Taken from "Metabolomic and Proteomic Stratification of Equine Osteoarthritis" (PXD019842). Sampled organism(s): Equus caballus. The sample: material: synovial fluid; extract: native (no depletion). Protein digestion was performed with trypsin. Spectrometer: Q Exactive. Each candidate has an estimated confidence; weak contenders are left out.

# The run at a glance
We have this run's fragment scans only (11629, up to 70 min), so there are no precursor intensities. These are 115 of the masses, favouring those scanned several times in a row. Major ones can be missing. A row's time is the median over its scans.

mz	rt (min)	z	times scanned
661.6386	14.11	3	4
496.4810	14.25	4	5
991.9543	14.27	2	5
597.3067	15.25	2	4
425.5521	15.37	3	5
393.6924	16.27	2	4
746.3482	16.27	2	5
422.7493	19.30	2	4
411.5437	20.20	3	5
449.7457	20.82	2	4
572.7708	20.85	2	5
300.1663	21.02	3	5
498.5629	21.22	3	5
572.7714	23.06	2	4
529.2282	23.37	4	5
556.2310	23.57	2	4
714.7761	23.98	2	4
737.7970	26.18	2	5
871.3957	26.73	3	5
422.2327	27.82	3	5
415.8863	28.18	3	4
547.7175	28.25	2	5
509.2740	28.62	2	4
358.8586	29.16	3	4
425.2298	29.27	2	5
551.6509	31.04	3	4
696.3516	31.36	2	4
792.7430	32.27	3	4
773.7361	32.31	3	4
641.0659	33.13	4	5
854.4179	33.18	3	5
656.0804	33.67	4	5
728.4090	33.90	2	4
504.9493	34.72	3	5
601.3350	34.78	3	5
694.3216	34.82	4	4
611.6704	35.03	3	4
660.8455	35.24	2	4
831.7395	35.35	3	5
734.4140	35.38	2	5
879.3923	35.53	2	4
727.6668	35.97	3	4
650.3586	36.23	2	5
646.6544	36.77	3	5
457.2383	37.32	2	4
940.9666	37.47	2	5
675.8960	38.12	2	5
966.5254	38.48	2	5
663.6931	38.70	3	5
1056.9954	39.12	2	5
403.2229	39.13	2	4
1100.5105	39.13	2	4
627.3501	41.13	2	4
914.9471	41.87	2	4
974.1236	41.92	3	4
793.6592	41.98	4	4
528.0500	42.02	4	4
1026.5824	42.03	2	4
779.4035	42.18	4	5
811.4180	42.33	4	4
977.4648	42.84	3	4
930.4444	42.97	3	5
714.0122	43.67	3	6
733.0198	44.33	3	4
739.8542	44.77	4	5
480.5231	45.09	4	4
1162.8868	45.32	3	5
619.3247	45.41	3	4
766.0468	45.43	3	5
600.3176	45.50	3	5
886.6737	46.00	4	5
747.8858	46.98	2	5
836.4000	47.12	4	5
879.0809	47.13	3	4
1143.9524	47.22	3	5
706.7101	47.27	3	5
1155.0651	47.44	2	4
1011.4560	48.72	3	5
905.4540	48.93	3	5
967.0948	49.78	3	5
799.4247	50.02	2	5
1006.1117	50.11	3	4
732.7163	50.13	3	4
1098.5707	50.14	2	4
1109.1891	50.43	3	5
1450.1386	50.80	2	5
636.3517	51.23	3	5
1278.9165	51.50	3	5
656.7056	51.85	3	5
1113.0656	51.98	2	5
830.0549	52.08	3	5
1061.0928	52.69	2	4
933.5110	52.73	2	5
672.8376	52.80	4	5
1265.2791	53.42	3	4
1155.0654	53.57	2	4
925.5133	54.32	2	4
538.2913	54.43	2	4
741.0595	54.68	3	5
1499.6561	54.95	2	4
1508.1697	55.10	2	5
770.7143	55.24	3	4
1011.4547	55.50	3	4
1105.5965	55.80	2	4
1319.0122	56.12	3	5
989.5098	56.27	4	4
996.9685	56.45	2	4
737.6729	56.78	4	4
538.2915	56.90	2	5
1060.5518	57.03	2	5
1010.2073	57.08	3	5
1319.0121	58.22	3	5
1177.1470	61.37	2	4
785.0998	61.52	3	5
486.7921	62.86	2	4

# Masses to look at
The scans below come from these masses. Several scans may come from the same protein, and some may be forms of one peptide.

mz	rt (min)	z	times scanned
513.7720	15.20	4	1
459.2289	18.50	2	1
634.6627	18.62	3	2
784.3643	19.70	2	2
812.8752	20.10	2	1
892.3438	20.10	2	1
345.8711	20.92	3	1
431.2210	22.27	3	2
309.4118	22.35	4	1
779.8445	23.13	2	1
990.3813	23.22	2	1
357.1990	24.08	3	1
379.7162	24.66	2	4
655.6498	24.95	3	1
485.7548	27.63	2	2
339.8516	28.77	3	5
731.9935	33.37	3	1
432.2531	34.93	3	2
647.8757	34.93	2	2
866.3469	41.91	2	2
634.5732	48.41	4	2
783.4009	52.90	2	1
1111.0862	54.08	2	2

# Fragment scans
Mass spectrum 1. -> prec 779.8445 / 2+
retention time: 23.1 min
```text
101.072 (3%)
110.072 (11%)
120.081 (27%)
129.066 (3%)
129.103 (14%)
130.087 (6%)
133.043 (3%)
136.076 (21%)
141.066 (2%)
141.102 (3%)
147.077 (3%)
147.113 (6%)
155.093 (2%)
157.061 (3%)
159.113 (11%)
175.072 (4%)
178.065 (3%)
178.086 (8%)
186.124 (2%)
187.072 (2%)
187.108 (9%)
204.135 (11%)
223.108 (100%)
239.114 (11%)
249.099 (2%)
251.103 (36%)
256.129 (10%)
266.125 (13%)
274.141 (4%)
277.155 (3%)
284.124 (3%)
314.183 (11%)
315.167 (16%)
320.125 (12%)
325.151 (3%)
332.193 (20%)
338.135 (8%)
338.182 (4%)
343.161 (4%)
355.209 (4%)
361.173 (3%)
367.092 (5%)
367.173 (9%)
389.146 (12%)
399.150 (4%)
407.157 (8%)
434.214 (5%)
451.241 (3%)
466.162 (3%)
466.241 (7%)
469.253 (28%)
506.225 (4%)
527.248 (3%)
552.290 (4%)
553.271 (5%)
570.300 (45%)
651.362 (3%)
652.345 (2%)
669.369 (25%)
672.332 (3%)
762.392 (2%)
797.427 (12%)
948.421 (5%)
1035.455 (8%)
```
Identified fragments: 147.113 [y1], 204.135 [y2], 332.193 [y3], 469.253 [y4], 570.300 [y5], 669.369 [y6], 797.427 [y7], 948.421 [y8], 1035.455 [y9], 251.103 [b2], 338.135 [b3], 129.103 [y1-H2O], 130.087 [y1-NH3], 186.124 [y2-H2O], 187.108 [y2-NH3], 314.183 [y3-H2O], 315.167 [y3-NH3], 451.241 [y4-H2O], 552.290 [y5-H2O], 553.271 [y5-NH3], 651.362 [y6-H2O], 652.345 [y6-NH3], 320.125 [b3-H2O], 407.157 [b4-H2O], 506.225 [b5-H2O], 223.108 [a2], 147.077 [internal SS-CO], 157.061 [internal SS-H2O], 175.072 [internal SS], 239.114 [internal TH], 256.129 [internal SSV-H2O], 266.125 [internal HQ], 274.141 [internal SSV], 338.182 [internal VTH], 361.173 [internal SSVS], 367.092 [internal SC[Trioxidation]Q], 367.173 [internal THQ], 466.162 [internal VSC[Trioxidation]Q], 466.241 [internal QVTH], 101.072 [Imm-Q], 110.072 [Imm-H], 136.076 [Imm-Y]
Match: SYSSVSC[Trioxidation]QVTHQGK
Confidence: fairly confident, 90%

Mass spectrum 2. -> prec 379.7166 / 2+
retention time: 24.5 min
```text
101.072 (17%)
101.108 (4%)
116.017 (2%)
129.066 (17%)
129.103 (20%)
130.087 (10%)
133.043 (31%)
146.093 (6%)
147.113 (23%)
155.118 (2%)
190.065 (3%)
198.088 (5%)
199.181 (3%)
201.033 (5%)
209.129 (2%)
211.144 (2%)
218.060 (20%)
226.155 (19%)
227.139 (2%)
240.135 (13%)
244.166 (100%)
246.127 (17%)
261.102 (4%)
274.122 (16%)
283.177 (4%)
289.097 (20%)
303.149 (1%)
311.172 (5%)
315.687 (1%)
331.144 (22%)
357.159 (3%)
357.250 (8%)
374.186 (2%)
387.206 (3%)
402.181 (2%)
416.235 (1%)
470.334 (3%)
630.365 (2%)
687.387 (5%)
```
Identified fragments: 147.113 [y1], 244.166 [y2], 357.250 [y3], 470.334 [y4], 630.365 [y5], 315.687 [y5(2+)], 687.387 [y6], 129.066 [b2], 289.097 [b3], 402.181 [b4], 129.103 [y1-H2O], 130.087 [y1-NH3], 226.155 [y2-H2O], 227.139 [y2-NH3], 101.072 [a2], 261.102 [a3], 374.186 [a4], 190.065 [internal GC[Carbamidomethyl]-CO], 211.144 [internal IP], 218.060 [internal GC[Carbamidomethyl]], 246.127 [internal C[Carbamidomethyl]L-CO], 274.122 [internal C[Carbamidomethyl]L], 331.144 [internal GC[Carbamidomethyl]L], 387.206 [internal C[Carbamidomethyl]LI], 101.108 [Imm-K], 133.043 [Imm-C(cam)]
Match: AGC[Carbamidomethyl]LIPK
Confidence: fairly confident, 95%

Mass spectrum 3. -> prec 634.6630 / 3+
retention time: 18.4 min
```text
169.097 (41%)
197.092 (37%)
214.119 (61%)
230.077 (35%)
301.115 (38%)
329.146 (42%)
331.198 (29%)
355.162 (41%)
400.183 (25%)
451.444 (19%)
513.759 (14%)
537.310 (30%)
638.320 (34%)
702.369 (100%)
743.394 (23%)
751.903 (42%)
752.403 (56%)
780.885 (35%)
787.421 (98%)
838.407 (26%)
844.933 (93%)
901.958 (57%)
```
Identified fragments: 331.198 [y3], 537.310 [y9(2+)], 702.369 [y12(2+)], 751.903 [y13(2+)], 787.421 [y14(2+)], 844.933 [y15(2+)], 901.958 [y16(2+)], 214.119 [b2], 329.146 [b3], 400.183 [b4], 743.394 [y13-NH3(2+)], 197.092 [b2-NH3], 230.077 [internal ND], 301.115 [internal NDA], 752.403 [y13(2+) iso1]
Match: VNDAVTNDRVQ[Deamidated]TTRPSK
Confidence: leaning, 75%
Other contenders: VNDAVTN[Deamidated]DRVQTTRPSK - doubtful, 5%

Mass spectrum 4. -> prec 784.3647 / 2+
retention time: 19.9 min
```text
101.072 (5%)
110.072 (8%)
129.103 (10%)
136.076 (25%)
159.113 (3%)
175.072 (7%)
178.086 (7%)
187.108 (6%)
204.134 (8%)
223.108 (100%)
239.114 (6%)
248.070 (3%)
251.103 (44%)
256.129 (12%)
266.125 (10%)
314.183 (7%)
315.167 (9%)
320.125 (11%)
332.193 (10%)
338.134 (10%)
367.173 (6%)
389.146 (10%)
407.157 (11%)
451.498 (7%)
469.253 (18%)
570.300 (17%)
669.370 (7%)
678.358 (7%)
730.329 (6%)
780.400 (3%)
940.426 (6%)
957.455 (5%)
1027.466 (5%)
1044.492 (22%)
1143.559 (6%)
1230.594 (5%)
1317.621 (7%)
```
Compared with scan 1, this peptide measures about 9.04 Da heavier. The peaks in common include that scan's b2, b3, y2, y3, y4, y5 and y6. Moved by the same mass: that scan's y8 to 957.455, y9 to 1044.492.
Identified fragments: 204.134 [y2], 332.193 [y3], 469.253 [y4], 570.300 [y5], 669.370 [y6], 957.455 [y8], 1044.492 [y9], 1143.559 [y10], 1230.594 [y11], 1317.621 [y12], 251.103 [b2], 338.134 [b3], 129.103 [y1-H2O], 187.108 [y2-NH3], 314.183 [y3-H2O], 315.167 [y3-NH3], 780.400 [y7-NH3], 940.426 [y8-NH3], 1027.466 [y9-NH3], 320.125 [b3-H2O], 407.157 [b4-H2O], 223.108 [a2], 175.072 [internal SS], 239.114 [internal TH], 248.070 [internal SC[Carbamidomethyl]], 266.125 [internal HQ], 367.173 [internal THQ], 101.072 [Imm-Q], 110.072 [Imm-H], 136.076 [Imm-Y]
Match: SYSSVSC[Carbamidomethyl]QVTHQGK
Confidence: confident, 99%

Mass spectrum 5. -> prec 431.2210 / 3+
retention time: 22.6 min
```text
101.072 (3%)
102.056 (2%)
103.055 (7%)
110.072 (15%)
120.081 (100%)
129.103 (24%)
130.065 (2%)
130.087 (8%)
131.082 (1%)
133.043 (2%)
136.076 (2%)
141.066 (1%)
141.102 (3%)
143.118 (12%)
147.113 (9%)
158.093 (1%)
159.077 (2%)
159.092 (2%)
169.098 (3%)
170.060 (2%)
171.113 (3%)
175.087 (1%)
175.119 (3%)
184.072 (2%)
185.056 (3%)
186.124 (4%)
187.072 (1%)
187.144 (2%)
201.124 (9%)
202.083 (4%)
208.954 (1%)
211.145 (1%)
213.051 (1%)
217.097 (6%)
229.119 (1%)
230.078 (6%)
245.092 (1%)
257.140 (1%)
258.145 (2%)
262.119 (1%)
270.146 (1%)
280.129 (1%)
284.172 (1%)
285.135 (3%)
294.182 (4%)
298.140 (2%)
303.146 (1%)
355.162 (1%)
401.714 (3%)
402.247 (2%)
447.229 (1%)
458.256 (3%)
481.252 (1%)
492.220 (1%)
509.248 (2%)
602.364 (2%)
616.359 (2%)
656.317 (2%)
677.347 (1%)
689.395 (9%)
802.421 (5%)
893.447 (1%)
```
Identified fragments: 147.113 [y1], 294.182 [y2], 616.359 [y4], 802.421 [y6], 401.714 [y6(2+)], 458.256 [y7(2+)], 262.119 [b2], 129.103 [y1-H2O], 130.087 [y1-NH3], 245.092 [b2-NH3], 143.118 [internal LG-CO], 159.077 [internal GE-CO], 171.113 [internal LG], 187.072 [internal GE], 201.124 [internal DL-CO], 202.083 [internal ND-CO], 229.119 [internal DL], 230.078 [internal ND], 258.145 [internal EK], 509.248 [internal GEKH[Carbamidomethyl]], 102.056 [Imm-E], 110.072 [Imm-H], 120.081 [Imm-F]
Match: FNDLGEKH[Carbamidomethyl]FK
Confidence: tentative, 50%
Other contenders: FNDLGEK[Carbamidomethyl]HFK - doubtful, 20%

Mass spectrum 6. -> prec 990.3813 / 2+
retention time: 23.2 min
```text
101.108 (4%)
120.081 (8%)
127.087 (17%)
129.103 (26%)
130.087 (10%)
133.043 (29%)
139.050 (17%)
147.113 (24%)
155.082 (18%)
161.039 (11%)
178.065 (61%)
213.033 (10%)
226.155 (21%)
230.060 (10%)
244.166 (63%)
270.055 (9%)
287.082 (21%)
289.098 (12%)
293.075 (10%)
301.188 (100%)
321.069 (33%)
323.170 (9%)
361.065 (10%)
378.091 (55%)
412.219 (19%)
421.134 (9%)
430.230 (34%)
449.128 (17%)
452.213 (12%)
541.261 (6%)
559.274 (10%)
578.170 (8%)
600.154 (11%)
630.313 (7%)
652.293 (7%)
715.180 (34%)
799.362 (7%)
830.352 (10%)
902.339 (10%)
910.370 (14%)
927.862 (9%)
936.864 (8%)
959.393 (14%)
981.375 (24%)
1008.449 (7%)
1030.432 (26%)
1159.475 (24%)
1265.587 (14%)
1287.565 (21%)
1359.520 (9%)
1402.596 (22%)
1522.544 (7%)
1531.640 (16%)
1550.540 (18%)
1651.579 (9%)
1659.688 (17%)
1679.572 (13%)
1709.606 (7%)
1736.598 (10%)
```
Identified fragments: 147.113 [y1], 244.166 [y2], 301.188 [y3], 430.230 [y4], 652.293 [y6], 799.362 [y7], 959.393 [y8], 1030.432 [y9], 1159.475 [y10], 1287.565 [y11], 1402.596 [y12], 1531.640 [y13], 1659.688 [y15], 830.352 [y15(2+)], 910.370 [y16(2+)], 321.069 [b2], 378.091 [b3], 449.128 [b4], 578.170 [b5], 1550.540 [b13], 1679.572 [b14], 1736.598 [b15], 129.103 [y1-H2O], 130.087 [y1-NH3], 226.155 [y2-H2O], 412.219 [y4-H2O], 133.043 [a1], 293.075 [a2], 421.134 [a4], 1522.544 [a13], 1651.579 [a14], 981.375 [p-H2O(2+)], 127.087 [internal GP-CO], 155.082 [internal GP], 289.098 [internal C[Carbamidomethyl]GA], 101.108 [Imm-K], 120.081 [Imm-F]
Match: C[Carbamidomethyl]C[Carbamidomethyl]GAEDKEAC[Carbamidomethyl]FAEEGPK plus a sodium ion in place of a proton (+21.982 Da), site not determined
Confidence: fairly confident, 90%

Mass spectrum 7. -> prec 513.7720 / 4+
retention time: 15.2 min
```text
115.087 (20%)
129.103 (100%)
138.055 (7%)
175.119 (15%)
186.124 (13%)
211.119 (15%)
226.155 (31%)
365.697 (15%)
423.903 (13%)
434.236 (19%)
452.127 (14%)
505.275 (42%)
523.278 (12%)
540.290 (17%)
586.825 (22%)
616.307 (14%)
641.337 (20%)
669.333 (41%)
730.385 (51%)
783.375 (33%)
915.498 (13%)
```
Identified fragments: 175.119 [y1], 434.236 [y4], 505.275 [y5], 730.385 [y7], 365.697 [y7(2+)], 915.498 [y9], 586.825 [y11(2+)], 423.903 [y12(3+)], 540.290 [b6], 669.333 [b7], 783.375 [b8], 616.307 [y6-NH3], 211.119 [b2-NH3], 641.337 [a7], 186.124 [internal GK], 226.155 [internal PK]
Match: ARAPSGENPKEGKPQAGTTR
Confidence: fairly confident, 90%

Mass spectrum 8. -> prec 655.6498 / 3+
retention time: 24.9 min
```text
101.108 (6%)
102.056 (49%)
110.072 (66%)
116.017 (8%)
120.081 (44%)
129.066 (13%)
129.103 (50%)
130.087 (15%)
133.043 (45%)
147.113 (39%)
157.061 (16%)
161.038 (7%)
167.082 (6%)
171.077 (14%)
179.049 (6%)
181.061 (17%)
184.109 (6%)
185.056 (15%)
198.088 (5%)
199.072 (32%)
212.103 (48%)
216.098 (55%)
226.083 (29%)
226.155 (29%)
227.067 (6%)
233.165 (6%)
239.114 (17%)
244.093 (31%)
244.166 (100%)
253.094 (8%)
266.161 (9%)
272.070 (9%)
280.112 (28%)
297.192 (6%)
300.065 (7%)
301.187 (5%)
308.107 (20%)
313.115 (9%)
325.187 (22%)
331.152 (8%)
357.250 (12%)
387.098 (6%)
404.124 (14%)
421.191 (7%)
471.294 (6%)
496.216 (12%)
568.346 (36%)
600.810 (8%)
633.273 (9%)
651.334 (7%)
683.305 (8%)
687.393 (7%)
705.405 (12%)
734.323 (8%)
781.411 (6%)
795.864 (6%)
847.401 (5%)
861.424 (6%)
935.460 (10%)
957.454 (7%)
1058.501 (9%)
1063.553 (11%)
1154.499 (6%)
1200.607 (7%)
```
Identified fragments: 147.113 [y1], 244.166 [y2], 357.250 [y3], 471.294 [y4], 568.346 [y5], 705.405 [y6], 935.460 [y8], 1063.553 [y9], 1200.607 [y10], 600.810 [y10(2+)], 651.334 [y11(2+)], 781.411 [y13(2+)], 861.424 [y14(2+)], 244.093 [b2], 404.124 [b3], 129.103 [y1-H2O], 130.087 [y1-NH3], 226.155 [y2-H2O], 226.083 [b2-H2O], 227.067 [b2-NH3], 387.098 [b3-NH3], 216.098 [a2], 184.109 [internal PN-CO], 212.103 [internal PN], 239.114 [internal TH], 253.094 [internal DH], 266.161 [internal HK], 280.112 [internal C[Carbamidomethyl]F-CO], 308.107 [internal C[Carbamidomethyl]F], 325.187 [internal PNL], 421.191 [internal C[Carbamidomethyl]FL], 496.216 [internal HKDD], 101.108 [Imm-K], 102.056 [Imm-E], 110.072 [Imm-H], 120.081 [Imm-F], 133.043 [Imm-C(cam)]
Match: NEC[Carbamidomethyl]FLTHKDDHPNLPK
Confidence: confident, 99%

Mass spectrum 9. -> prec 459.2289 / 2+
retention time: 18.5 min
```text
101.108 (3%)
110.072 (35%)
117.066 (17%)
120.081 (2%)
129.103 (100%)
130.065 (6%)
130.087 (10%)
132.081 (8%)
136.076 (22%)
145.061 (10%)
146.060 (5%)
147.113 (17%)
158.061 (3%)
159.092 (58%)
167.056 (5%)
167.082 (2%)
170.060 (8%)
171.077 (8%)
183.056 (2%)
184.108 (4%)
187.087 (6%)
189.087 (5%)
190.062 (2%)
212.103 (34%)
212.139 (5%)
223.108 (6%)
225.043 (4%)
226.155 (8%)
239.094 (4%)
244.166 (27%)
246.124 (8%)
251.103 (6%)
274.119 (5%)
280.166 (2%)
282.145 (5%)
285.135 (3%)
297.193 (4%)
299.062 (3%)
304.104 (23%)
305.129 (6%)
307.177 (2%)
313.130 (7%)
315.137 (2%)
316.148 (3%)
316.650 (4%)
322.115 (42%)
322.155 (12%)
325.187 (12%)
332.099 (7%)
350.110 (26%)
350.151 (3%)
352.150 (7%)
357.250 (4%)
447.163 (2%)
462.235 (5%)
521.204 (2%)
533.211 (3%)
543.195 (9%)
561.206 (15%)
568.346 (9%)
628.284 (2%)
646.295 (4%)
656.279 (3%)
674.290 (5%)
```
Identified fragments: 147.113 [y1], 244.166 [y2], 357.250 [y3], 568.346 [y5], 350.110 [b3], 447.163 [b4], 561.206 [b5], 674.290 [b6], 129.103 [y1-H2O], 130.087 [y1-NH3], 226.155 [y2-H2O], 332.099 [b3-H2O], 543.195 [b5-H2O], 656.279 [b6-H2O], 322.115 [a3], 533.211 [a5], 646.295 [a6], 325.187 [internal PNL], 101.108 [Imm-K], 110.072 [Imm-H]
Match: D[Dehydrated]DHPNLPK
Confidence: tentative, 45%
Other contenders: DD[Dehydrated]HPNLPK - tentative, 45%

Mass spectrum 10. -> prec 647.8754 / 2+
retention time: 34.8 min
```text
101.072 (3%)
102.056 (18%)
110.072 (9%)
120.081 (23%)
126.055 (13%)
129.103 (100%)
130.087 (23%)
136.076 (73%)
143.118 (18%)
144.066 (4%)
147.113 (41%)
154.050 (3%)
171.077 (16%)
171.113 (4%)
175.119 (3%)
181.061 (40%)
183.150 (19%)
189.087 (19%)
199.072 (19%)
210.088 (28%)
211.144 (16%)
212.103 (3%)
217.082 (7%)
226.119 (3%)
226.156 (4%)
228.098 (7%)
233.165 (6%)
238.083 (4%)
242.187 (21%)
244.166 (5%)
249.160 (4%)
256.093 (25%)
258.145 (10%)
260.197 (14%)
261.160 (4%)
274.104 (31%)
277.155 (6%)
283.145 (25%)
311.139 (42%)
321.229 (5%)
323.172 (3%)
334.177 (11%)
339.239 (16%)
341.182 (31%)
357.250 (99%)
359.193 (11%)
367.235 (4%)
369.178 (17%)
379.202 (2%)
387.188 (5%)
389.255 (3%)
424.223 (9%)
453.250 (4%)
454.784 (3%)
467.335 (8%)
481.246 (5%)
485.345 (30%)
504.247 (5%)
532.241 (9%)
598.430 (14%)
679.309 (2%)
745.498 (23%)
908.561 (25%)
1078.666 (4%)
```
Identified fragments: 147.113 [y1], 260.197 [y2], 357.250 [y3], 485.345 [y4], 598.430 [y5], 745.498 [y6], 908.561 [y7], 454.784 [y7(2+)], 1078.666 [y9], 217.082 [b2], 274.104 [b3], 387.188 [b4], 129.103 [y1-H2O], 130.087 [y1-NH3], 242.187 [y2-H2O], 339.239 [y3-H2O], 467.335 [y4-H2O], 199.072 [b2-H2O], 256.093 [b3-H2O], 369.178 [b4-H2O], 532.241 [b5-H2O], 679.309 [b6-H2O], 102.056 [a1], 189.087 [a2], 359.193 [a4], 143.118 [internal GL-CO], 171.113 [internal GL], 183.150 [internal PL-CO], 211.144 [internal PL], 226.156 [internal KP], 233.165 [internal FI-CO], 249.160 [internal LY-CO], 258.145 [internal SGL], 261.160 [internal FI], 277.155 [internal LY], 283.145 [internal YF-CO], 311.139 [internal YF], 334.177 [internal GLY], 389.255 [internal FIK], 424.223 [internal LYF], 481.246 [internal GLYF], 120.081 [Imm-F], 136.076 [Imm-Y]
Match: ESGLYFIKPLK
Confidence: confident, 99%

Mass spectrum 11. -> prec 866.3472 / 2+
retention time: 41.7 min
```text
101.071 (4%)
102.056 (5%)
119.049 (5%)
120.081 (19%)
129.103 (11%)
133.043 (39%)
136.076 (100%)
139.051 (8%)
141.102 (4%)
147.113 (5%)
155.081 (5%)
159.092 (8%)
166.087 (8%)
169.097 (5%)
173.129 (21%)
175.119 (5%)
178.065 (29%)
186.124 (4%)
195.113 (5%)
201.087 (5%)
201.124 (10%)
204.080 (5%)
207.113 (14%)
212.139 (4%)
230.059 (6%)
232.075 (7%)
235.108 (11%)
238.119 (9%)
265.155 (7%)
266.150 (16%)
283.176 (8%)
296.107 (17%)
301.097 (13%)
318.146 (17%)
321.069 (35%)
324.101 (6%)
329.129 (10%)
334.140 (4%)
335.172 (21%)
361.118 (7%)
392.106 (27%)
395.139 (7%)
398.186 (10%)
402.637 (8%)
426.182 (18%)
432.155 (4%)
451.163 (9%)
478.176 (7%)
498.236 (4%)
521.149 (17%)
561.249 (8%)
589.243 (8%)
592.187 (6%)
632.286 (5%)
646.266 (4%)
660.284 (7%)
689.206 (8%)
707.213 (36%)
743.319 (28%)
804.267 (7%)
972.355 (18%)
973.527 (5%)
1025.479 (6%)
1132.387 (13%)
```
Identified fragments: 166.087 [y1], 265.155 [y2], 1025.479 [y9], 321.069 [b2], 392.106 [b3], 521.149 [b4], 592.187 [b5], 707.213 [b6], 804.267 [b7], 972.355 [b9], 1132.387 [b10], 689.206 [b6-H2O], 133.043 [a1], 141.102 [internal PA-CO], 169.097 [internal PA], 173.129 [internal TV-CO], 195.113 [internal PP], 201.087 [internal AE], 201.124 [internal TV], 204.080 [internal C[Carbamidomethyl]A-CO], 207.113 [internal YA-CO], 232.075 [internal C[Carbamidomethyl]A], 235.108 [internal YA], 266.150 [internal PPA], 296.107 [internal C[Carbamidomethyl]Y-CO], 324.101 [internal C[Carbamidomethyl]Y], 329.129 [internal PAC[Carbamidomethyl]], 361.118 [internal C[Carbamidomethyl]AE], 395.139 [internal AC[Carbamidomethyl]Y], 426.182 [internal PPAC[Carbamidomethyl]], 432.155 [internal C[Carbamidomethyl]AEA], 589.243 [internal PPAC[Carbamidomethyl]Y], 660.284 [internal PPAC[Carbamidomethyl]YA], 102.056 [Imm-E], 120.081 [Imm-F], 136.076 [Imm-Y]
Match: C[Carbamidomethyl]C[Carbamidomethyl]AEADPPAC[Carbamidomethyl]YATVF
Confidence: confident, 99%

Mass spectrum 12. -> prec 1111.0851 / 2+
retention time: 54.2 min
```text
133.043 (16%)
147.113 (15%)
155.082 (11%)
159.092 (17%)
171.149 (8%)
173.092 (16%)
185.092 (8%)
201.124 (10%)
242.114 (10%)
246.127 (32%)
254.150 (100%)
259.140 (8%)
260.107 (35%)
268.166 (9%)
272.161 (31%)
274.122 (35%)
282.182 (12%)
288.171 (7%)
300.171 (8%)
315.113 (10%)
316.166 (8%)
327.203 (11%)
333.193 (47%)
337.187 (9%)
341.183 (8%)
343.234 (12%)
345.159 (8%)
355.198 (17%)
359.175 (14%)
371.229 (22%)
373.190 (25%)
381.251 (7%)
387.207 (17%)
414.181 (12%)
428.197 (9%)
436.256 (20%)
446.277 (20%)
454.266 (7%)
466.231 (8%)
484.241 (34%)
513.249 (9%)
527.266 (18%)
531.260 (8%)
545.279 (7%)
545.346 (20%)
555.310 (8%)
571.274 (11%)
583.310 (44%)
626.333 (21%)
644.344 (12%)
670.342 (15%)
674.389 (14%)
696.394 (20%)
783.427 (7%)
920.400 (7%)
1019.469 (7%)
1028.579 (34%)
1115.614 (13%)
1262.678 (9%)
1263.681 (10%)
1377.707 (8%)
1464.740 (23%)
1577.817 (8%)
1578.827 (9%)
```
Identified fragments: 147.113 [y1], 333.193 [y2], 446.277 [y3], 545.346 [y4], 674.389 [y5], 1028.579 [y9], 1115.614 [y10], 1262.678 [y11], 1377.707 [y12], 1464.740 [y13], 1577.817 [y14], 173.092 [b2], 272.161 [b3], 371.229 [b4], 531.260 [b5], 644.344 [b6], 316.166 [y2-NH3], 155.082 [b2-H2O], 254.150 [b3-H2O], 513.249 [b5-H2O], 626.333 [b6-H2O], 343.234 [a4], 185.092 [internal SP], 201.124 [internal TV], 242.114 [internal PSG], 246.127 [internal C[Carbamidomethyl]L-CO], 260.107 [internal VC[Carbamidomethyl]], 274.122 [internal C[Carbamidomethyl]L], 300.171 [internal IW], 355.198 [internal PSGL], 359.175 [internal VVC[Carbamidomethyl]], 373.190 [internal VC[Carbamidomethyl]L], 387.207 [internal C[Carbamidomethyl]LI], 484.241 [internal PSGLE], 583.310 [internal PSGLEV], 133.043 [Imm-C(cam)], 159.092 [Imm-W], 1263.681 [y11 iso1], 1578.827 [y14 iso1]
Match: ATVVC[Carbamidomethyl]LISDFSPSGLEVIWK
Confidence: confident, 99%

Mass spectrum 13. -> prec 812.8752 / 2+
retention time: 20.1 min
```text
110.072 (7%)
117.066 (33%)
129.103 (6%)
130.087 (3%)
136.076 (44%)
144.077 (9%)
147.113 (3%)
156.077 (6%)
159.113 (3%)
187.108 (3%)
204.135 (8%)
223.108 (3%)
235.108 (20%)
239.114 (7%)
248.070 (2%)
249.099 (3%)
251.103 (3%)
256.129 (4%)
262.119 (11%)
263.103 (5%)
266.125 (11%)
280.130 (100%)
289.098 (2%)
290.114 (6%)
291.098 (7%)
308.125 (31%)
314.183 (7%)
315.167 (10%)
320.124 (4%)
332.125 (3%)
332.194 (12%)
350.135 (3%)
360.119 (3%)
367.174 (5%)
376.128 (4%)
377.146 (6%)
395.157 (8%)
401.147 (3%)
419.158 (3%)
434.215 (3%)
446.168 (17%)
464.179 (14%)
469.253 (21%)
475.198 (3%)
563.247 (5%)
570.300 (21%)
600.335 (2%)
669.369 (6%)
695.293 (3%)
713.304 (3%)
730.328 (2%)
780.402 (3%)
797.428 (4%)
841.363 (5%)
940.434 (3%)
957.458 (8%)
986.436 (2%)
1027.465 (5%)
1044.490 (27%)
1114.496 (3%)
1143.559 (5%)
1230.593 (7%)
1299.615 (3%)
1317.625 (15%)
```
Relative to scan 4, the neutral mass is about 57.02 Da heavier. Shared peaks include scan 4's y4, y5, y6, y8, y9, y10, y11 and y12. Shifted by that mass: scan 4's b2 to 308.125, b3 to 395.157.
Identified fragments: 147.113 [y1], 204.135 [y2], 332.194 [y3], 469.253 [y4], 570.300 [y5], 669.369 [y6], 797.428 [y7], 957.458 [y8], 1044.490 [y9], 1143.559 [y10], 1230.593 [y11], 1317.625 [y12], 308.125 [b2], 395.157 [b3], 129.103 [y1-H2O], 130.087 [y1-NH3], 187.108 [y2-NH3], 314.183 [y3-H2O], 315.167 [y3-NH3], 780.402 [y7-NH3], 940.434 [y8-NH3], 1027.465 [y9-NH3], 1299.615 [y12-H2O], 290.114 [b2-H2O], 377.146 [b3-H2O], 464.179 [b4-H2O], 563.247 [b5-H2O], 117.066 [a1], 280.130 [a2], 223.108 [internal YS-CO], 239.114 [internal TH], 248.070 [internal SC[Carbamidomethyl]], 251.103 [internal YS], 266.125 [internal HQ], 289.098 [internal C[Carbamidomethyl]Q], 367.174 [internal THQ], 376.128 [internal SC[Carbamidomethyl]Q], 475.198 [internal VSC[Carbamidomethyl]Q], 110.072 [Imm-H], 136.076 [Imm-Y]
Match: [Carbamidomethyl]-SYSSVSC[Carbamidomethyl]QVTHQGK
Confidence: leaning, 65%

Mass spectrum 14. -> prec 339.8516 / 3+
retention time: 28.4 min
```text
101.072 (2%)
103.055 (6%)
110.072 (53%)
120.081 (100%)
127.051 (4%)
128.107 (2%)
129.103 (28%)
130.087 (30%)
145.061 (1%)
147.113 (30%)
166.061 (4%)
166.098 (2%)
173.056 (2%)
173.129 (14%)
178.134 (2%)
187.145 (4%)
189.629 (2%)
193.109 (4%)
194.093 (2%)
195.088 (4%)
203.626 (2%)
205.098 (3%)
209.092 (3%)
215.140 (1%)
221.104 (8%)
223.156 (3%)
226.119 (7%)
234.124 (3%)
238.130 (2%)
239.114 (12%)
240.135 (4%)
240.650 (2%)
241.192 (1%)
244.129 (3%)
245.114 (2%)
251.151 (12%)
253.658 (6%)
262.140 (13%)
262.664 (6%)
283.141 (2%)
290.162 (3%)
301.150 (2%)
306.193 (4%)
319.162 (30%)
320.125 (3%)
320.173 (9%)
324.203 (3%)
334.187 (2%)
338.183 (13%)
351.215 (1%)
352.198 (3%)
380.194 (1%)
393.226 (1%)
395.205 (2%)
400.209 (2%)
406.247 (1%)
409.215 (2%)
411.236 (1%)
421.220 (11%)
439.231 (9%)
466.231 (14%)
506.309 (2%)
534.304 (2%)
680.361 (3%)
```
Identified fragments: 147.113 [y1], 262.140 [y2], 319.162 [y3], 466.231 [y4], 290.162 [y5(2+)], 680.361 [y6], 409.215 [y7(2+)], 338.183 [b3], 439.231 [b4], 129.103 [y1-H2O], 130.087 [y1-NH3], 244.129 [y2-H2O], 245.114 [y2-NH3], 301.150 [y3-H2O], 400.209 [y7-H2O(2+)], 320.173 [b3-H2O], 421.220 [b4-H2O], 534.304 [b5-H2O], 173.129 [a2], 411.236 [a4], 145.061 [internal GD-CO], 173.056 [internal GD], 187.145 [internal TL-CO], 205.098 [internal FG], 215.140 [internal TL], 221.104 [internal HT-H2O], 223.156 [internal LH-CO], 239.114 [internal HT], 251.151 [internal LH], 320.125 [internal FGD], 334.187 [internal LHT-H2O], 352.198 [internal LHT], 110.072 [Imm-H], 120.081 [Imm-F]
Match: SLHTLFGDK
Confidence: confident, 99%

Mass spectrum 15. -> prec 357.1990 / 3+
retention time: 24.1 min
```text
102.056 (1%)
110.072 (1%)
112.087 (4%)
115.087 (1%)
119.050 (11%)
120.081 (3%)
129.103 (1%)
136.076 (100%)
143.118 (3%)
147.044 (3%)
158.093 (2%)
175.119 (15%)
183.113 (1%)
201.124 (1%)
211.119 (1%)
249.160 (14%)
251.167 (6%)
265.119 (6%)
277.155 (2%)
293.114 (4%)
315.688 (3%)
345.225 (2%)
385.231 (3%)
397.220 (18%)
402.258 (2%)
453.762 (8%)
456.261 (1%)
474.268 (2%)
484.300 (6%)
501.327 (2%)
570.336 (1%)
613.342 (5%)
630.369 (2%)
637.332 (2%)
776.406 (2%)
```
Identified fragments: 175.119 [y1], 402.258 [y3], 501.327 [y4], 251.167 [y4(2+)], 630.369 [y5], 315.688 [y5(2+)], 397.220 [y6(2+)], 453.762 [y7(2+)], 277.155 [b2], 158.093 [y1-NH3], 385.231 [y3-NH3], 484.300 [y4-NH3], 613.342 [y5-NH3], 776.406 [y6-NH3], 249.160 [a2], 265.119 [internal YE-CO], 293.114 [internal YE], 456.261 [internal EVAR], 102.056 [Imm-E], 112.087 [Imm-R-NH3], 136.076 [Imm-Y]
Match: YLYEVARR
Confidence: confident, 99%

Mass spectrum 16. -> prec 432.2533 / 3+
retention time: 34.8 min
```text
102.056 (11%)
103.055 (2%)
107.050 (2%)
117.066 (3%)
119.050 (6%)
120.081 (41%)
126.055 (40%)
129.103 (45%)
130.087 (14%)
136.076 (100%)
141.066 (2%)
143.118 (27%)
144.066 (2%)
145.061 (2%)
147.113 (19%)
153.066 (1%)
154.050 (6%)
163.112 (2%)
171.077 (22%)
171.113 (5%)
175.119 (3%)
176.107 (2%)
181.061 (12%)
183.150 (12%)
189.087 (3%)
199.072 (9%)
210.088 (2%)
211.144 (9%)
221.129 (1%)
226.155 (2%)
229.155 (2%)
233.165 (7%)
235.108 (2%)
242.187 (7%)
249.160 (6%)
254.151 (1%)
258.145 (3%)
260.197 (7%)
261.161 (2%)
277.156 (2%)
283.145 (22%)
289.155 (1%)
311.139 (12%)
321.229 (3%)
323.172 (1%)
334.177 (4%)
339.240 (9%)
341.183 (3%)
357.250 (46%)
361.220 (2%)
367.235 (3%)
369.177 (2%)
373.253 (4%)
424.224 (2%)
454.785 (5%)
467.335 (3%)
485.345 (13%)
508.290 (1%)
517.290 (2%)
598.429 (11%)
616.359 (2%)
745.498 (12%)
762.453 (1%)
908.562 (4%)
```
The same neutral mass as scan 10, at another charge and at about the same time. Shared peaks include that scan's y1, y2, y3, y4, y5, y6, y7 and y7(2+).
Identified fragments: 147.113 [y1], 260.197 [y2], 357.250 [y3], 485.345 [y4], 598.429 [y5], 745.498 [y6], 373.253 [y6(2+)], 908.562 [y7], 454.785 [y7(2+)], 129.103 [y1-H2O], 130.087 [y1-NH3], 242.187 [y2-H2O], 339.240 [y3-H2O], 467.335 [y4-H2O], 199.072 [b2-H2O], 369.177 [b4-H2O], 102.056 [a1], 189.087 [a2], 117.066 [internal SG-CO], 143.118 [internal GL-CO], 145.061 [internal SG], 171.113 [internal GL], 183.150 [internal PL-CO], 211.144 [internal PL], 226.155 [internal KP], 233.165 [internal FI-CO], 249.160 [internal LY-CO], 258.145 [internal SGL], 261.161 [internal FI], 277.156 [internal LY], 283.145 [internal YF-CO], 311.139 [internal YF], 334.177 [internal GLY], 424.224 [internal LYF], 120.081 [Imm-F], 136.076 [Imm-Y]
Match: ESGLYFIKPLK
Confidence: confident, 99%

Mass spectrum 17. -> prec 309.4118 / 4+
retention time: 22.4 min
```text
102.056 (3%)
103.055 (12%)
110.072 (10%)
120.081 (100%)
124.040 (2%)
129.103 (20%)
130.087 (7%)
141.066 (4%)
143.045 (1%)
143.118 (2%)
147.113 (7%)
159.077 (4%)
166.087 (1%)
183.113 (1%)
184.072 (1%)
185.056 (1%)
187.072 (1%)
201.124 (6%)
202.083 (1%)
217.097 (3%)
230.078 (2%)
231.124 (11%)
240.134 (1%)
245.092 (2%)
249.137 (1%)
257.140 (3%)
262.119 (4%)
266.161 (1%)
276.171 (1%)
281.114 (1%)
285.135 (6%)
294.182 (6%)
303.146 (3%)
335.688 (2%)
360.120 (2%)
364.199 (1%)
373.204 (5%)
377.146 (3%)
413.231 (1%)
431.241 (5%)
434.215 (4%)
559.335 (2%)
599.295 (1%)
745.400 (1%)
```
Identified fragments: 147.113 [y1], 294.182 [y2], 431.241 [y3], 559.335 [y4], 745.400 [y6], 373.204 [y6(2+)], 249.137 [y6(3+)], 262.119 [b2], 377.146 [b3], 129.103 [y1-H2O], 130.087 [y1-NH3], 276.171 [y2-H2O], 413.231 [y3-H2O], 335.688 [y5-H2O(2+)], 364.199 [y6-H2O(2+)], 245.092 [b2-NH3], 360.120 [b3-NH3], 159.077 [internal GE-CO], 187.072 [internal GE], 202.083 [internal ND-CO], 230.078 [internal ND], 257.140 [internal HF-CO], 266.161 [internal KH], 285.135 [internal HF], 102.056 [Imm-E], 110.072 [Imm-H], 120.081 [Imm-F]
Match: FNDLGEKHFK
Confidence: confident, 99%

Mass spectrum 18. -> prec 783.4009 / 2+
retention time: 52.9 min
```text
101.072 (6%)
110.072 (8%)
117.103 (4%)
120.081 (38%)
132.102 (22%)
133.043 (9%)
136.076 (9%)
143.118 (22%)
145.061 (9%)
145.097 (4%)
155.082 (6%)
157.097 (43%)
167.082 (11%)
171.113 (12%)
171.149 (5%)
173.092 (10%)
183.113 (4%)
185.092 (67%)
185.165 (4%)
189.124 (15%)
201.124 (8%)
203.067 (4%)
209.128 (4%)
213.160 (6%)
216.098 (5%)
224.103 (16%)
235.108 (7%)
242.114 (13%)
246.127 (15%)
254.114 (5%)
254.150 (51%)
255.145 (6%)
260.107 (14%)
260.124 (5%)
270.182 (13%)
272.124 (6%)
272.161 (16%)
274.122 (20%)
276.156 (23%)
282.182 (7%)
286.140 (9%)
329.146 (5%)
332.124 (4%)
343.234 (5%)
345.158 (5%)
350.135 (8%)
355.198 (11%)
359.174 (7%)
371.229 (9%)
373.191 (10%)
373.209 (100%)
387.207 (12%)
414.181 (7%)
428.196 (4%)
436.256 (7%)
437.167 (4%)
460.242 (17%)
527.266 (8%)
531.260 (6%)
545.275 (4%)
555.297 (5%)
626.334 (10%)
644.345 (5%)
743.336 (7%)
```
Compared with scan 12, this peptide measures about 655.37 Da lighter. Recurring here: that scan's b2, b3, b4, b5 and b6. Moved by the same mass: scan 12's y9 to 373.209 (y4 here), y10 to 460.242 (y5 here).
Identified fragments: 132.102 [y1], 189.124 [y2], 276.156 [y3], 373.209 [y4], 460.242 [y5], 173.092 [b2], 272.161 [b3], 371.229 [b4], 531.260 [b5], 644.345 [b6], 171.113 [y2-H2O], 355.198 [y4-H2O], 155.082 [b2-H2O], 254.150 [b3-H2O], 626.334 [b6-H2O], 145.097 [a2], 343.234 [a4], 145.061 [internal SG], 157.097 [internal SP-CO], 167.082 [internal SP-H2O], 183.113 [internal TV-H2O], 185.092 [internal SP], 201.124 [internal TV], 203.067 [internal SD], 224.103 [internal PSG-H2O], 235.108 [internal FS], 242.114 [internal PSG], 246.127 [internal C[Carbamidomethyl]L-CO], 254.114 [internal SPS-H2O], 260.107 [internal VC[Carbamidomethyl]], 272.124 [internal SPS], 274.122 [internal C[Carbamidomethyl]L], 329.146 [internal SPSG], 332.124 [internal SDF-H2O], 350.135 [internal SDF], 359.174 [internal VVC[Carbamidomethyl]], 373.191 [internal VC[Carbamidomethyl]L], 387.207 [internal C[Carbamidomethyl]LI], 437.167 [internal SDFS], 120.081 [Imm-F], 133.043 [Imm-C(cam)]
Match: ATVVC[Carbamidomethyl]LISDFSPSGL
Confidence: confident, 99%

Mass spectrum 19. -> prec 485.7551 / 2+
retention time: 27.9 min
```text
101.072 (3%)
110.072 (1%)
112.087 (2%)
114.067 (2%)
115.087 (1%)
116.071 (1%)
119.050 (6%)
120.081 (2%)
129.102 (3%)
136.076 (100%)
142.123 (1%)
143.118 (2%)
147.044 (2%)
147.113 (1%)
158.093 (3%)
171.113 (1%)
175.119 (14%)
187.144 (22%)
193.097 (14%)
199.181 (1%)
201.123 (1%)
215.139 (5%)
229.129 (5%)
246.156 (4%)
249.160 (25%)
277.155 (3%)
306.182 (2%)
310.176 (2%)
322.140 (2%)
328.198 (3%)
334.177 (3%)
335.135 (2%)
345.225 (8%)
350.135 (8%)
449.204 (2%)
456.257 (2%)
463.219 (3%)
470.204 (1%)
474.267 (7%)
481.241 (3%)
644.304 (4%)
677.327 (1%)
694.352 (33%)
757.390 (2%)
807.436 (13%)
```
Identified fragments: none made
Match: unassigned

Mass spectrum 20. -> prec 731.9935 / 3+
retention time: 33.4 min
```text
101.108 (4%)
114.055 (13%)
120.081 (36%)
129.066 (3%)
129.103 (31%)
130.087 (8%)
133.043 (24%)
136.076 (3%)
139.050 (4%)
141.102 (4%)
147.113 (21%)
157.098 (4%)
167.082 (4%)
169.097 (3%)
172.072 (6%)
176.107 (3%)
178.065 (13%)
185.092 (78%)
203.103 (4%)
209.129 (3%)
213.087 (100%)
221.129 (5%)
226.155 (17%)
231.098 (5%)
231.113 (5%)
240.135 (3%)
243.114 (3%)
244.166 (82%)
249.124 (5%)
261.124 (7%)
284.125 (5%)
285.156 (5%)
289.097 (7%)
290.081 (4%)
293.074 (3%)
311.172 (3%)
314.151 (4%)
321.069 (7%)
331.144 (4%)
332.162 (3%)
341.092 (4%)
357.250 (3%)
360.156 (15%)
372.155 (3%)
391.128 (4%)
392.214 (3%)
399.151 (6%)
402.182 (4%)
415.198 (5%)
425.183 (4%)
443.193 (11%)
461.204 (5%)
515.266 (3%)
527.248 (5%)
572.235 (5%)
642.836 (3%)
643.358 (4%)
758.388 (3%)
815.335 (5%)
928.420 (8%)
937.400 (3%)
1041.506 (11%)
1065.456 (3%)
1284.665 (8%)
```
Identified fragments: 147.113 [y1], 244.166 [y2], 357.250 [y3], 1284.665 [y12], 642.836 [y12(2+)], 213.087 [b2], 360.156 [b3], 461.204 [b4], 129.103 [y1-H2O], 130.087 [y1-NH3], 226.155 [y2-H2O], 443.193 [b4-H2O], 572.235 [b5-H2O], 185.092 [a2], 332.162 [a3], 129.066 [internal AG], 141.102 [internal PA-CO], 169.097 [internal PA], 203.103 [internal TE-CO], 221.129 [internal FT-CO], 231.098 [internal TE], 231.113 [internal FT-H2O], 249.124 [internal FT], 284.125 [internal PAD], 289.097 [internal AGC[Carbamidomethyl]], 290.081 [internal EC[Carbamidomethyl]], 293.074 [internal C[Carbamidomethyl]C[Carbamidomethyl]-CO], 321.069 [internal C[Carbamidomethyl]C[Carbamidomethyl]], 331.144 [internal GC[Carbamidomethyl]L], 391.128 [internal TEC[Carbamidomethyl]], 399.151 [internal PADD], 402.182 [internal AGC[Carbamidomethyl]L], 527.248 [internal PADDK], 101.108 [Imm-K], 120.081 [Imm-F], 133.043 [Imm-C(cam)]
Match: [Delta:H(2)C(2)]-ADFTEC[Carbamidomethyl]C[Carbamidomethyl]PADDKAGC[Carbamidomethyl]LIPK
Confidence: tentative, 40%

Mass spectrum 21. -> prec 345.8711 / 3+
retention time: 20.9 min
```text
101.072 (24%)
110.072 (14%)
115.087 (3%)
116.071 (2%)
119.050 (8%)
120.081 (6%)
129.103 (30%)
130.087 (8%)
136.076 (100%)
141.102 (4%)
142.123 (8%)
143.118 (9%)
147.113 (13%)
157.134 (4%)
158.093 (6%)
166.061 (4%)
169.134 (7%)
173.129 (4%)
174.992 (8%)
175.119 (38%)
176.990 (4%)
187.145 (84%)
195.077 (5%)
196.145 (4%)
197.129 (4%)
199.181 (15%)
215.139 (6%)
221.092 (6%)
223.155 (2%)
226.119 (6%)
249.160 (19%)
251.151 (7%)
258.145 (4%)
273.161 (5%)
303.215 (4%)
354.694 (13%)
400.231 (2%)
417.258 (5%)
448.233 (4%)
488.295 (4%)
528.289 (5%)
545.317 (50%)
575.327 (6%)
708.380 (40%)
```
Identified fragments: 175.119 [y1], 303.215 [y2], 417.258 [y3], 488.295 [y4], 545.317 [y5], 273.161 [y5(2+)], 708.380 [y6], 354.694 [y6(2+)], 215.139 [b2], 158.093 [y1-NH3], 400.231 [y3-NH3], 528.289 [y5-NH3], 197.129 [b2-H2O], 187.145 [a2], 221.092 [internal YG], 136.076 [Imm-Y]
Match: TLIYGANKR
Confidence: confident, 99%

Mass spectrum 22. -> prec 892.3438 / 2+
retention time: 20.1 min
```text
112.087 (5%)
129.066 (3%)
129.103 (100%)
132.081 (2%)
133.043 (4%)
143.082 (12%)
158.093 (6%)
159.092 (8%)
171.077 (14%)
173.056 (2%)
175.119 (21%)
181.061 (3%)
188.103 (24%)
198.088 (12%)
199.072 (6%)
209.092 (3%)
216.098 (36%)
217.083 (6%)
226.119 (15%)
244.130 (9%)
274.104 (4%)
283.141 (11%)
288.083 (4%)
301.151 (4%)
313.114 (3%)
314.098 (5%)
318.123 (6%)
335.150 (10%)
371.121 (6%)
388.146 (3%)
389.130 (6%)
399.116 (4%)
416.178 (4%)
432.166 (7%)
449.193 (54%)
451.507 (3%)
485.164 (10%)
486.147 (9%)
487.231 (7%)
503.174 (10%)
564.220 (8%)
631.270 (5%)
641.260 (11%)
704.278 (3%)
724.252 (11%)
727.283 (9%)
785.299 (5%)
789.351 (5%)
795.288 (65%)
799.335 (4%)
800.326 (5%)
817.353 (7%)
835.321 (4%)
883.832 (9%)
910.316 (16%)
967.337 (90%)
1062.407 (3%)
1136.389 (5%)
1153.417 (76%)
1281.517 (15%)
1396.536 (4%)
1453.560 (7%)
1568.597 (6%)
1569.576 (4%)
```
Identified fragments: 175.119 [y1], 335.150 [y2], 449.193 [y3], 564.220 [y4], 724.252 [y5], 795.288 [y6], 910.316 [y7], 967.337 [y8], 1153.417 [y9], 1281.517 [y10], 641.260 [y10(2+)], 1396.536 [y11], 1453.560 [y12], 727.283 [y12(2+)], 1568.597 [y13], 835.321 [y14(2+)], 216.098 [b2], 388.146 [b4], 503.174 [b5], 631.270 [b6], 817.353 [b7], 158.093 [y1-NH3], 318.123 [y2-NH3], 432.166 [y3-NH3], 1136.389 [y9-NH3], 198.088 [b2-H2O], 199.072 [b2-NH3], 313.114 [b3-H2O], 314.098 [b3-NH3], 371.121 [b4-NH3], 485.164 [b5-H2O], 486.147 [b5-NH3], 799.335 [b7-H2O], 800.326 [b7-NH3], 188.103 [a2], 789.351 [a7], 883.832 [p-NH3(2+)], 173.056 [internal DG], 217.083 [internal TD], 244.130 [internal DK], 274.104 [internal TDG], 288.083 [internal DGD], 301.151 [internal GDK], 389.130 [internal TDGD], 416.178 [internal DGDK], 487.231 [internal GDKW], 112.087 [Imm-R-NH3], 133.043 [Imm-C(cam)], 159.092 [Imm-W]
Match: NTDGDKWGDAC[Carbamidomethyl]DNC[Carbamidomethyl]R
Confidence: confident, 99%

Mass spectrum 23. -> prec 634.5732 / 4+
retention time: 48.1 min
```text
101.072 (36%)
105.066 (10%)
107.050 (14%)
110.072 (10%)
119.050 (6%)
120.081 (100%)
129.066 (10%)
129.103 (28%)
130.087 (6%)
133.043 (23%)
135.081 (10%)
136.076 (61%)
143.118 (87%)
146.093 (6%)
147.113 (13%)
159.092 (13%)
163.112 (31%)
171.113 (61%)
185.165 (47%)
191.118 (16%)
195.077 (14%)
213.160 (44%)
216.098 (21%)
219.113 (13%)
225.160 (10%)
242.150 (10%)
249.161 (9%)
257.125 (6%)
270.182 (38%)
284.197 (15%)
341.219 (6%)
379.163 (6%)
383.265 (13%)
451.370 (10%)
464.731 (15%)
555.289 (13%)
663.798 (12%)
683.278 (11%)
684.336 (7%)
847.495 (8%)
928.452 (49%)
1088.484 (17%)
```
Identified fragments: 147.113 [y1], 555.289 [y4], 684.336 [y5], 928.452 [y7], 464.731 [y7(2+)], 1088.484 [y8], 171.113 [b2], 270.182 [b3], 383.265 [b4], 129.103 [y1-H2O], 130.087 [y1-NH3], 663.798 [y10-H2O(2+)], 143.118 [a2], 185.165 [internal LV-CO], 191.118 [internal AF-CO], 213.160 [internal LV], 216.098 [internal SQ], 219.113 [internal AF], 242.150 [internal LQ], 257.125 [internal QQ], 284.197 [internal LVA], 379.163 [internal SQY], 683.278 [internal PFEDH[Carbamidomethyl]], 101.072 [Imm-Q], 110.072 [Imm-H], 120.081 [Imm-F], 133.043 [Imm-C(cam)], 136.076 [Imm-Y]
Match: GLVLVAFSQYLQQC[Carbamidomethyl]PFEDH[Carbamidomethyl]VK
Confidence: doubtful, 30%
Other contenders: GLVLVAFSQYLQQC[Carbamidomethyl]PFED[Carbamidomethyl]HVK - doubtful, 5%

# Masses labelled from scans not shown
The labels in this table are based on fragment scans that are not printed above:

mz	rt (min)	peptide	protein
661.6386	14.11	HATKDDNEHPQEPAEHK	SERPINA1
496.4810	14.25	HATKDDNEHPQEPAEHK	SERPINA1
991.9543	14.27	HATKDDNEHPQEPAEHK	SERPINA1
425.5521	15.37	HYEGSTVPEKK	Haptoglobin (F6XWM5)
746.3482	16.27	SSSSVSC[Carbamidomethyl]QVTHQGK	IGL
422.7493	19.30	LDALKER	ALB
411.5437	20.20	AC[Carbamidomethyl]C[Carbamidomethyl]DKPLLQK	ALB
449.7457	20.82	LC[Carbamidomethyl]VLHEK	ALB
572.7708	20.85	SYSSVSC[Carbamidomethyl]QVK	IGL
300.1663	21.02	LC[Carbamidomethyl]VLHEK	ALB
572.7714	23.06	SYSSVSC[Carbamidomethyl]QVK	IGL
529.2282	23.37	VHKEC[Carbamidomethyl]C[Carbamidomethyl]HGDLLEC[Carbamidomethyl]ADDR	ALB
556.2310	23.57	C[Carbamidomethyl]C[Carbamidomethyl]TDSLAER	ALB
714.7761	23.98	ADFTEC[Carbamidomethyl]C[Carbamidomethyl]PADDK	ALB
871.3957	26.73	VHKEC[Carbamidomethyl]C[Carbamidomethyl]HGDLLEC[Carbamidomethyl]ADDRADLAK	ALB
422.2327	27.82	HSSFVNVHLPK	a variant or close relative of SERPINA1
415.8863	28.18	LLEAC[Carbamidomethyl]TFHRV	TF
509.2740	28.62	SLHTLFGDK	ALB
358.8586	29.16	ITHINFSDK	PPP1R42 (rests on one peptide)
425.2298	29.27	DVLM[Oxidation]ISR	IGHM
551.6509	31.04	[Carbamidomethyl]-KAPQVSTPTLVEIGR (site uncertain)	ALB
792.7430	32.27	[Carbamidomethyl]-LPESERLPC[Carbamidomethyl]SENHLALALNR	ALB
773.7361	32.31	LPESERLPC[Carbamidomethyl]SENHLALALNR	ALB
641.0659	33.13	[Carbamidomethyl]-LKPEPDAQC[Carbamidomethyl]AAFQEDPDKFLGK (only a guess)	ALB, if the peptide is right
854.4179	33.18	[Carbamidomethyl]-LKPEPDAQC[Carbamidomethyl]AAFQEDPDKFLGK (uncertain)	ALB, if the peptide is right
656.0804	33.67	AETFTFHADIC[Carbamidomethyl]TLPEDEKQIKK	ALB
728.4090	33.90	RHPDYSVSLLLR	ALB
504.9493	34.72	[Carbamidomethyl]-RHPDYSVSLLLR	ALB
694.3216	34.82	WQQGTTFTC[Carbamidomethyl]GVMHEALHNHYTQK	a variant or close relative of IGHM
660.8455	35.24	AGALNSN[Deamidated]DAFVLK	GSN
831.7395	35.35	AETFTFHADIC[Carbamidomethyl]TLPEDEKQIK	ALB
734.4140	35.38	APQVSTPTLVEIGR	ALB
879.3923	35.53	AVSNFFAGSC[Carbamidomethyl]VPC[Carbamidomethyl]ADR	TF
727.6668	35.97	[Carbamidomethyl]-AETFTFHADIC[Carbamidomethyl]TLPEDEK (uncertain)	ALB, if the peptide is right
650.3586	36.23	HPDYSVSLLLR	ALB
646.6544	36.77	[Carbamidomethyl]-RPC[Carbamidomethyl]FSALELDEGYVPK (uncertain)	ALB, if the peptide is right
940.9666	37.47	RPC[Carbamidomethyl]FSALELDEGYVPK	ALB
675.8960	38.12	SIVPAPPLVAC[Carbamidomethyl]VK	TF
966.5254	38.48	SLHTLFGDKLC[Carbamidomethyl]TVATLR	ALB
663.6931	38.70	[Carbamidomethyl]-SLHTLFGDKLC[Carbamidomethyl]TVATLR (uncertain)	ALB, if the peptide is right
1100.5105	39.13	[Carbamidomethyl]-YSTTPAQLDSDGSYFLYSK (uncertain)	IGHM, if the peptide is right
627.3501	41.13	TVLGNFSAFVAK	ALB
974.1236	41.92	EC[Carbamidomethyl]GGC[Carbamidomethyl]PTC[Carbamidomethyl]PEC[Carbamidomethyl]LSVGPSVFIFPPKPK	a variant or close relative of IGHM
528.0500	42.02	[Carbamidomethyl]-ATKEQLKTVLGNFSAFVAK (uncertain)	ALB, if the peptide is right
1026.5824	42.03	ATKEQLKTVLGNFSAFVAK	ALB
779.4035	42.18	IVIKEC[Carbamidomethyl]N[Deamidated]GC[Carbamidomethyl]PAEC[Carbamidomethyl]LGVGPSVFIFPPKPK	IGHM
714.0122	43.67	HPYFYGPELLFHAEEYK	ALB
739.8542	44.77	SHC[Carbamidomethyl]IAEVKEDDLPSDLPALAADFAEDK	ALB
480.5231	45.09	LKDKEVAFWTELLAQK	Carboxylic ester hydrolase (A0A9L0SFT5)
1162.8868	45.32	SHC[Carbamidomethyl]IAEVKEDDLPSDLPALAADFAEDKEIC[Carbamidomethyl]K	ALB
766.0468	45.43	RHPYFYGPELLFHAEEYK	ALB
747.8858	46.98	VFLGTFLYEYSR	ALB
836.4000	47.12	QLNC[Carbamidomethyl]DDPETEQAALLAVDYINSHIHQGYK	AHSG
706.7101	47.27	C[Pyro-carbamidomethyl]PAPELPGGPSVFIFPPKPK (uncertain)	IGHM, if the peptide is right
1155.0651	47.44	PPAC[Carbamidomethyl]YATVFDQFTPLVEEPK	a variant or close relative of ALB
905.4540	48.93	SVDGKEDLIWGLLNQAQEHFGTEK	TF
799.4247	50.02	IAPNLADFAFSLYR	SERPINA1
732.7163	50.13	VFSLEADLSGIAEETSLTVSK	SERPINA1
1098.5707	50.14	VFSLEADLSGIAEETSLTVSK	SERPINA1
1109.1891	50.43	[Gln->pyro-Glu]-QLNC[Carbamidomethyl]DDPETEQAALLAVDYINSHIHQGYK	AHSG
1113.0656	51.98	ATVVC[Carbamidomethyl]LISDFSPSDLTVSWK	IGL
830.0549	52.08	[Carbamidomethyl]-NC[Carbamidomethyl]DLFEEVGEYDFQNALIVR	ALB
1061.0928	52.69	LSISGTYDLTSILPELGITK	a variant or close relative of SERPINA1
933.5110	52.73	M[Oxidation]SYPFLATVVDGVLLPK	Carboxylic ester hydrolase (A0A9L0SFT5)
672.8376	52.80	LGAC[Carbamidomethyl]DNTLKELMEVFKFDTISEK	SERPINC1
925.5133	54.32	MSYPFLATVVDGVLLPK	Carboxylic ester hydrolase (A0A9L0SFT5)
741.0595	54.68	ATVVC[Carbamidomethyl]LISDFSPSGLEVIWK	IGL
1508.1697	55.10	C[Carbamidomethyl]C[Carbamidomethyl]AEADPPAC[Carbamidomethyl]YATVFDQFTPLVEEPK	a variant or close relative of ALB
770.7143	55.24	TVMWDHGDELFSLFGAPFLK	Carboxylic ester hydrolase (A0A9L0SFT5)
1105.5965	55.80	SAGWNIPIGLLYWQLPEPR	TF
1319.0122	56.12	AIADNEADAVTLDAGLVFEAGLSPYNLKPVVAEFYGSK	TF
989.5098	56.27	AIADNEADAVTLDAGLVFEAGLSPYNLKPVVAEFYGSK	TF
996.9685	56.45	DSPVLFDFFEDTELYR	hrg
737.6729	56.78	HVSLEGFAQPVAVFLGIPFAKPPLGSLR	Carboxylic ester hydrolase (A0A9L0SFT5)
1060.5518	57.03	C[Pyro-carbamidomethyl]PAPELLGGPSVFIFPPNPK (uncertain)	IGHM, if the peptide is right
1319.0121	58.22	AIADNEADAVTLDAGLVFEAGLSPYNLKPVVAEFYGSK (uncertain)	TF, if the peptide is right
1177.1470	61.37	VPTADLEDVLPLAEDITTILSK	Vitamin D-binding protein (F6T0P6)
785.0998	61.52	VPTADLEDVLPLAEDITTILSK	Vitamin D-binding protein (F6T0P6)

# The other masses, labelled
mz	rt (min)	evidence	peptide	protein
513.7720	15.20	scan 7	ARAPSGENPKEGKPQAGTTR	IGFBP6
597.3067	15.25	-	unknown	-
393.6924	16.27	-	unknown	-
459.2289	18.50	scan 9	D[Dehydrated]DHPNLPK (site uncertain)	ALB
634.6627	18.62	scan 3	VNDAVTNDRVQ[Deamidated]TTRPSK (uncertain)	a variant or close relative of IGL, if the peptide is right
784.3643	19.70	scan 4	SYSSVSC[Carbamidomethyl]QVTHQGK	a variant or close relative of IGL
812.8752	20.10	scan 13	[Carbamidomethyl]-SYSSVSC[Carbamidomethyl]QVTHQGK (uncertain)	a variant or close relative of IGL, if the peptide is right
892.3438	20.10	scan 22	NTDGDKWGDAC[Carbamidomethyl]DNC[Carbamidomethyl]R	COMP
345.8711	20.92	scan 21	TLIYGANKR	a variant or close relative of IGL
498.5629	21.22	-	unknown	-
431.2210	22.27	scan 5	FNDLGEKH[Carbamidomethyl]FK (uncertain)	ALB, if the peptide is right
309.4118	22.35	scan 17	FNDLGEKHFK	ALB
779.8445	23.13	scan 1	SYSSVSC[Trioxidation]QVTHQGK	a variant or close relative of IGL
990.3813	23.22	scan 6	C[Carbamidomethyl]C[Carbamidomethyl]GAEDKEAC[Carbamidomethyl]FAEEGPK plus a sodium ion in place of a proton (+21.982 Da), site not determined	a variant or close relative of ALB
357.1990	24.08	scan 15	YLYEVARR	ALB
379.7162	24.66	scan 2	AGC[Carbamidomethyl]LIPK	a variant or close relative of ALB
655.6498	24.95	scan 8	NEC[Carbamidomethyl]FLTHKDDHPNLPK	ALB
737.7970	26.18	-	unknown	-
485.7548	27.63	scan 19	unknown	-
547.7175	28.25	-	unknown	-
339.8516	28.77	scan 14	SLHTLFGDK	ALB
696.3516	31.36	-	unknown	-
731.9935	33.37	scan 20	[Delta:H(2)C(2)]-ADFTEC[Carbamidomethyl]C[Carbamidomethyl]PADDKAGC[Carbamidomethyl]LIPK (only a guess)	a variant or close relative of ALB, if the peptide is right
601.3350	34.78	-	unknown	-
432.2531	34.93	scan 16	ESGLYFIKPLK	FGG
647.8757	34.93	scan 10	ESGLYFIKPLK	FGG
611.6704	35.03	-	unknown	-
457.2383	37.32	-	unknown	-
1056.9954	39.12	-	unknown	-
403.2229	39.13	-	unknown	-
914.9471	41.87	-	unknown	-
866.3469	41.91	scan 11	C[Carbamidomethyl]C[Carbamidomethyl]AEADPPAC[Carbamidomethyl]YATVF	a variant or close relative of ALB
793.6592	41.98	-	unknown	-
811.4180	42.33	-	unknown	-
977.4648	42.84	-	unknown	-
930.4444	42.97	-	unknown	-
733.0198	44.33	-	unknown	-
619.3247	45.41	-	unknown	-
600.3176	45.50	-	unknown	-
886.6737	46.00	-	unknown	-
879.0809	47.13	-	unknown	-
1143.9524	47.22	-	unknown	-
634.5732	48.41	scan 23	GLVLVAFSQYLQQC[Carbamidomethyl]PFEDH[Carbamidomethyl]VK (only a guess)	ALB, if the peptide is right
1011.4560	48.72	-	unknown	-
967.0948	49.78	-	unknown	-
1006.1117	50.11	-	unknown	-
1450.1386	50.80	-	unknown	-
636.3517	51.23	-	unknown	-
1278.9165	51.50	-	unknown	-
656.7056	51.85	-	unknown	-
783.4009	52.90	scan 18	ATVVC[Carbamidomethyl]LISDFSPSGL	IGL
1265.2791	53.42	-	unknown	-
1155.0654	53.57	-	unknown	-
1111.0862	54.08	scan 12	ATVVC[Carbamidomethyl]LISDFSPSGLEVIWK	IGL
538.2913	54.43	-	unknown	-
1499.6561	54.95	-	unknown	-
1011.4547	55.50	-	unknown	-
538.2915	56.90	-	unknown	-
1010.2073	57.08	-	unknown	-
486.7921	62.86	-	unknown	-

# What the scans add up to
- Scans 1, 4, 12, 18 and 21: 4 peptides of Immmunoglobulin lambda light chain variable region (IGL, A0A0A1E406) or of its close relatives. Scans 3 and 13 may belong here too.
- Scans 2, 6, 8, 9, 11, 14, 15 and 17: 8 peptides of Albumin (ALB, P35747) or of its close relatives. Scans 5, 20 and 23 may belong here too.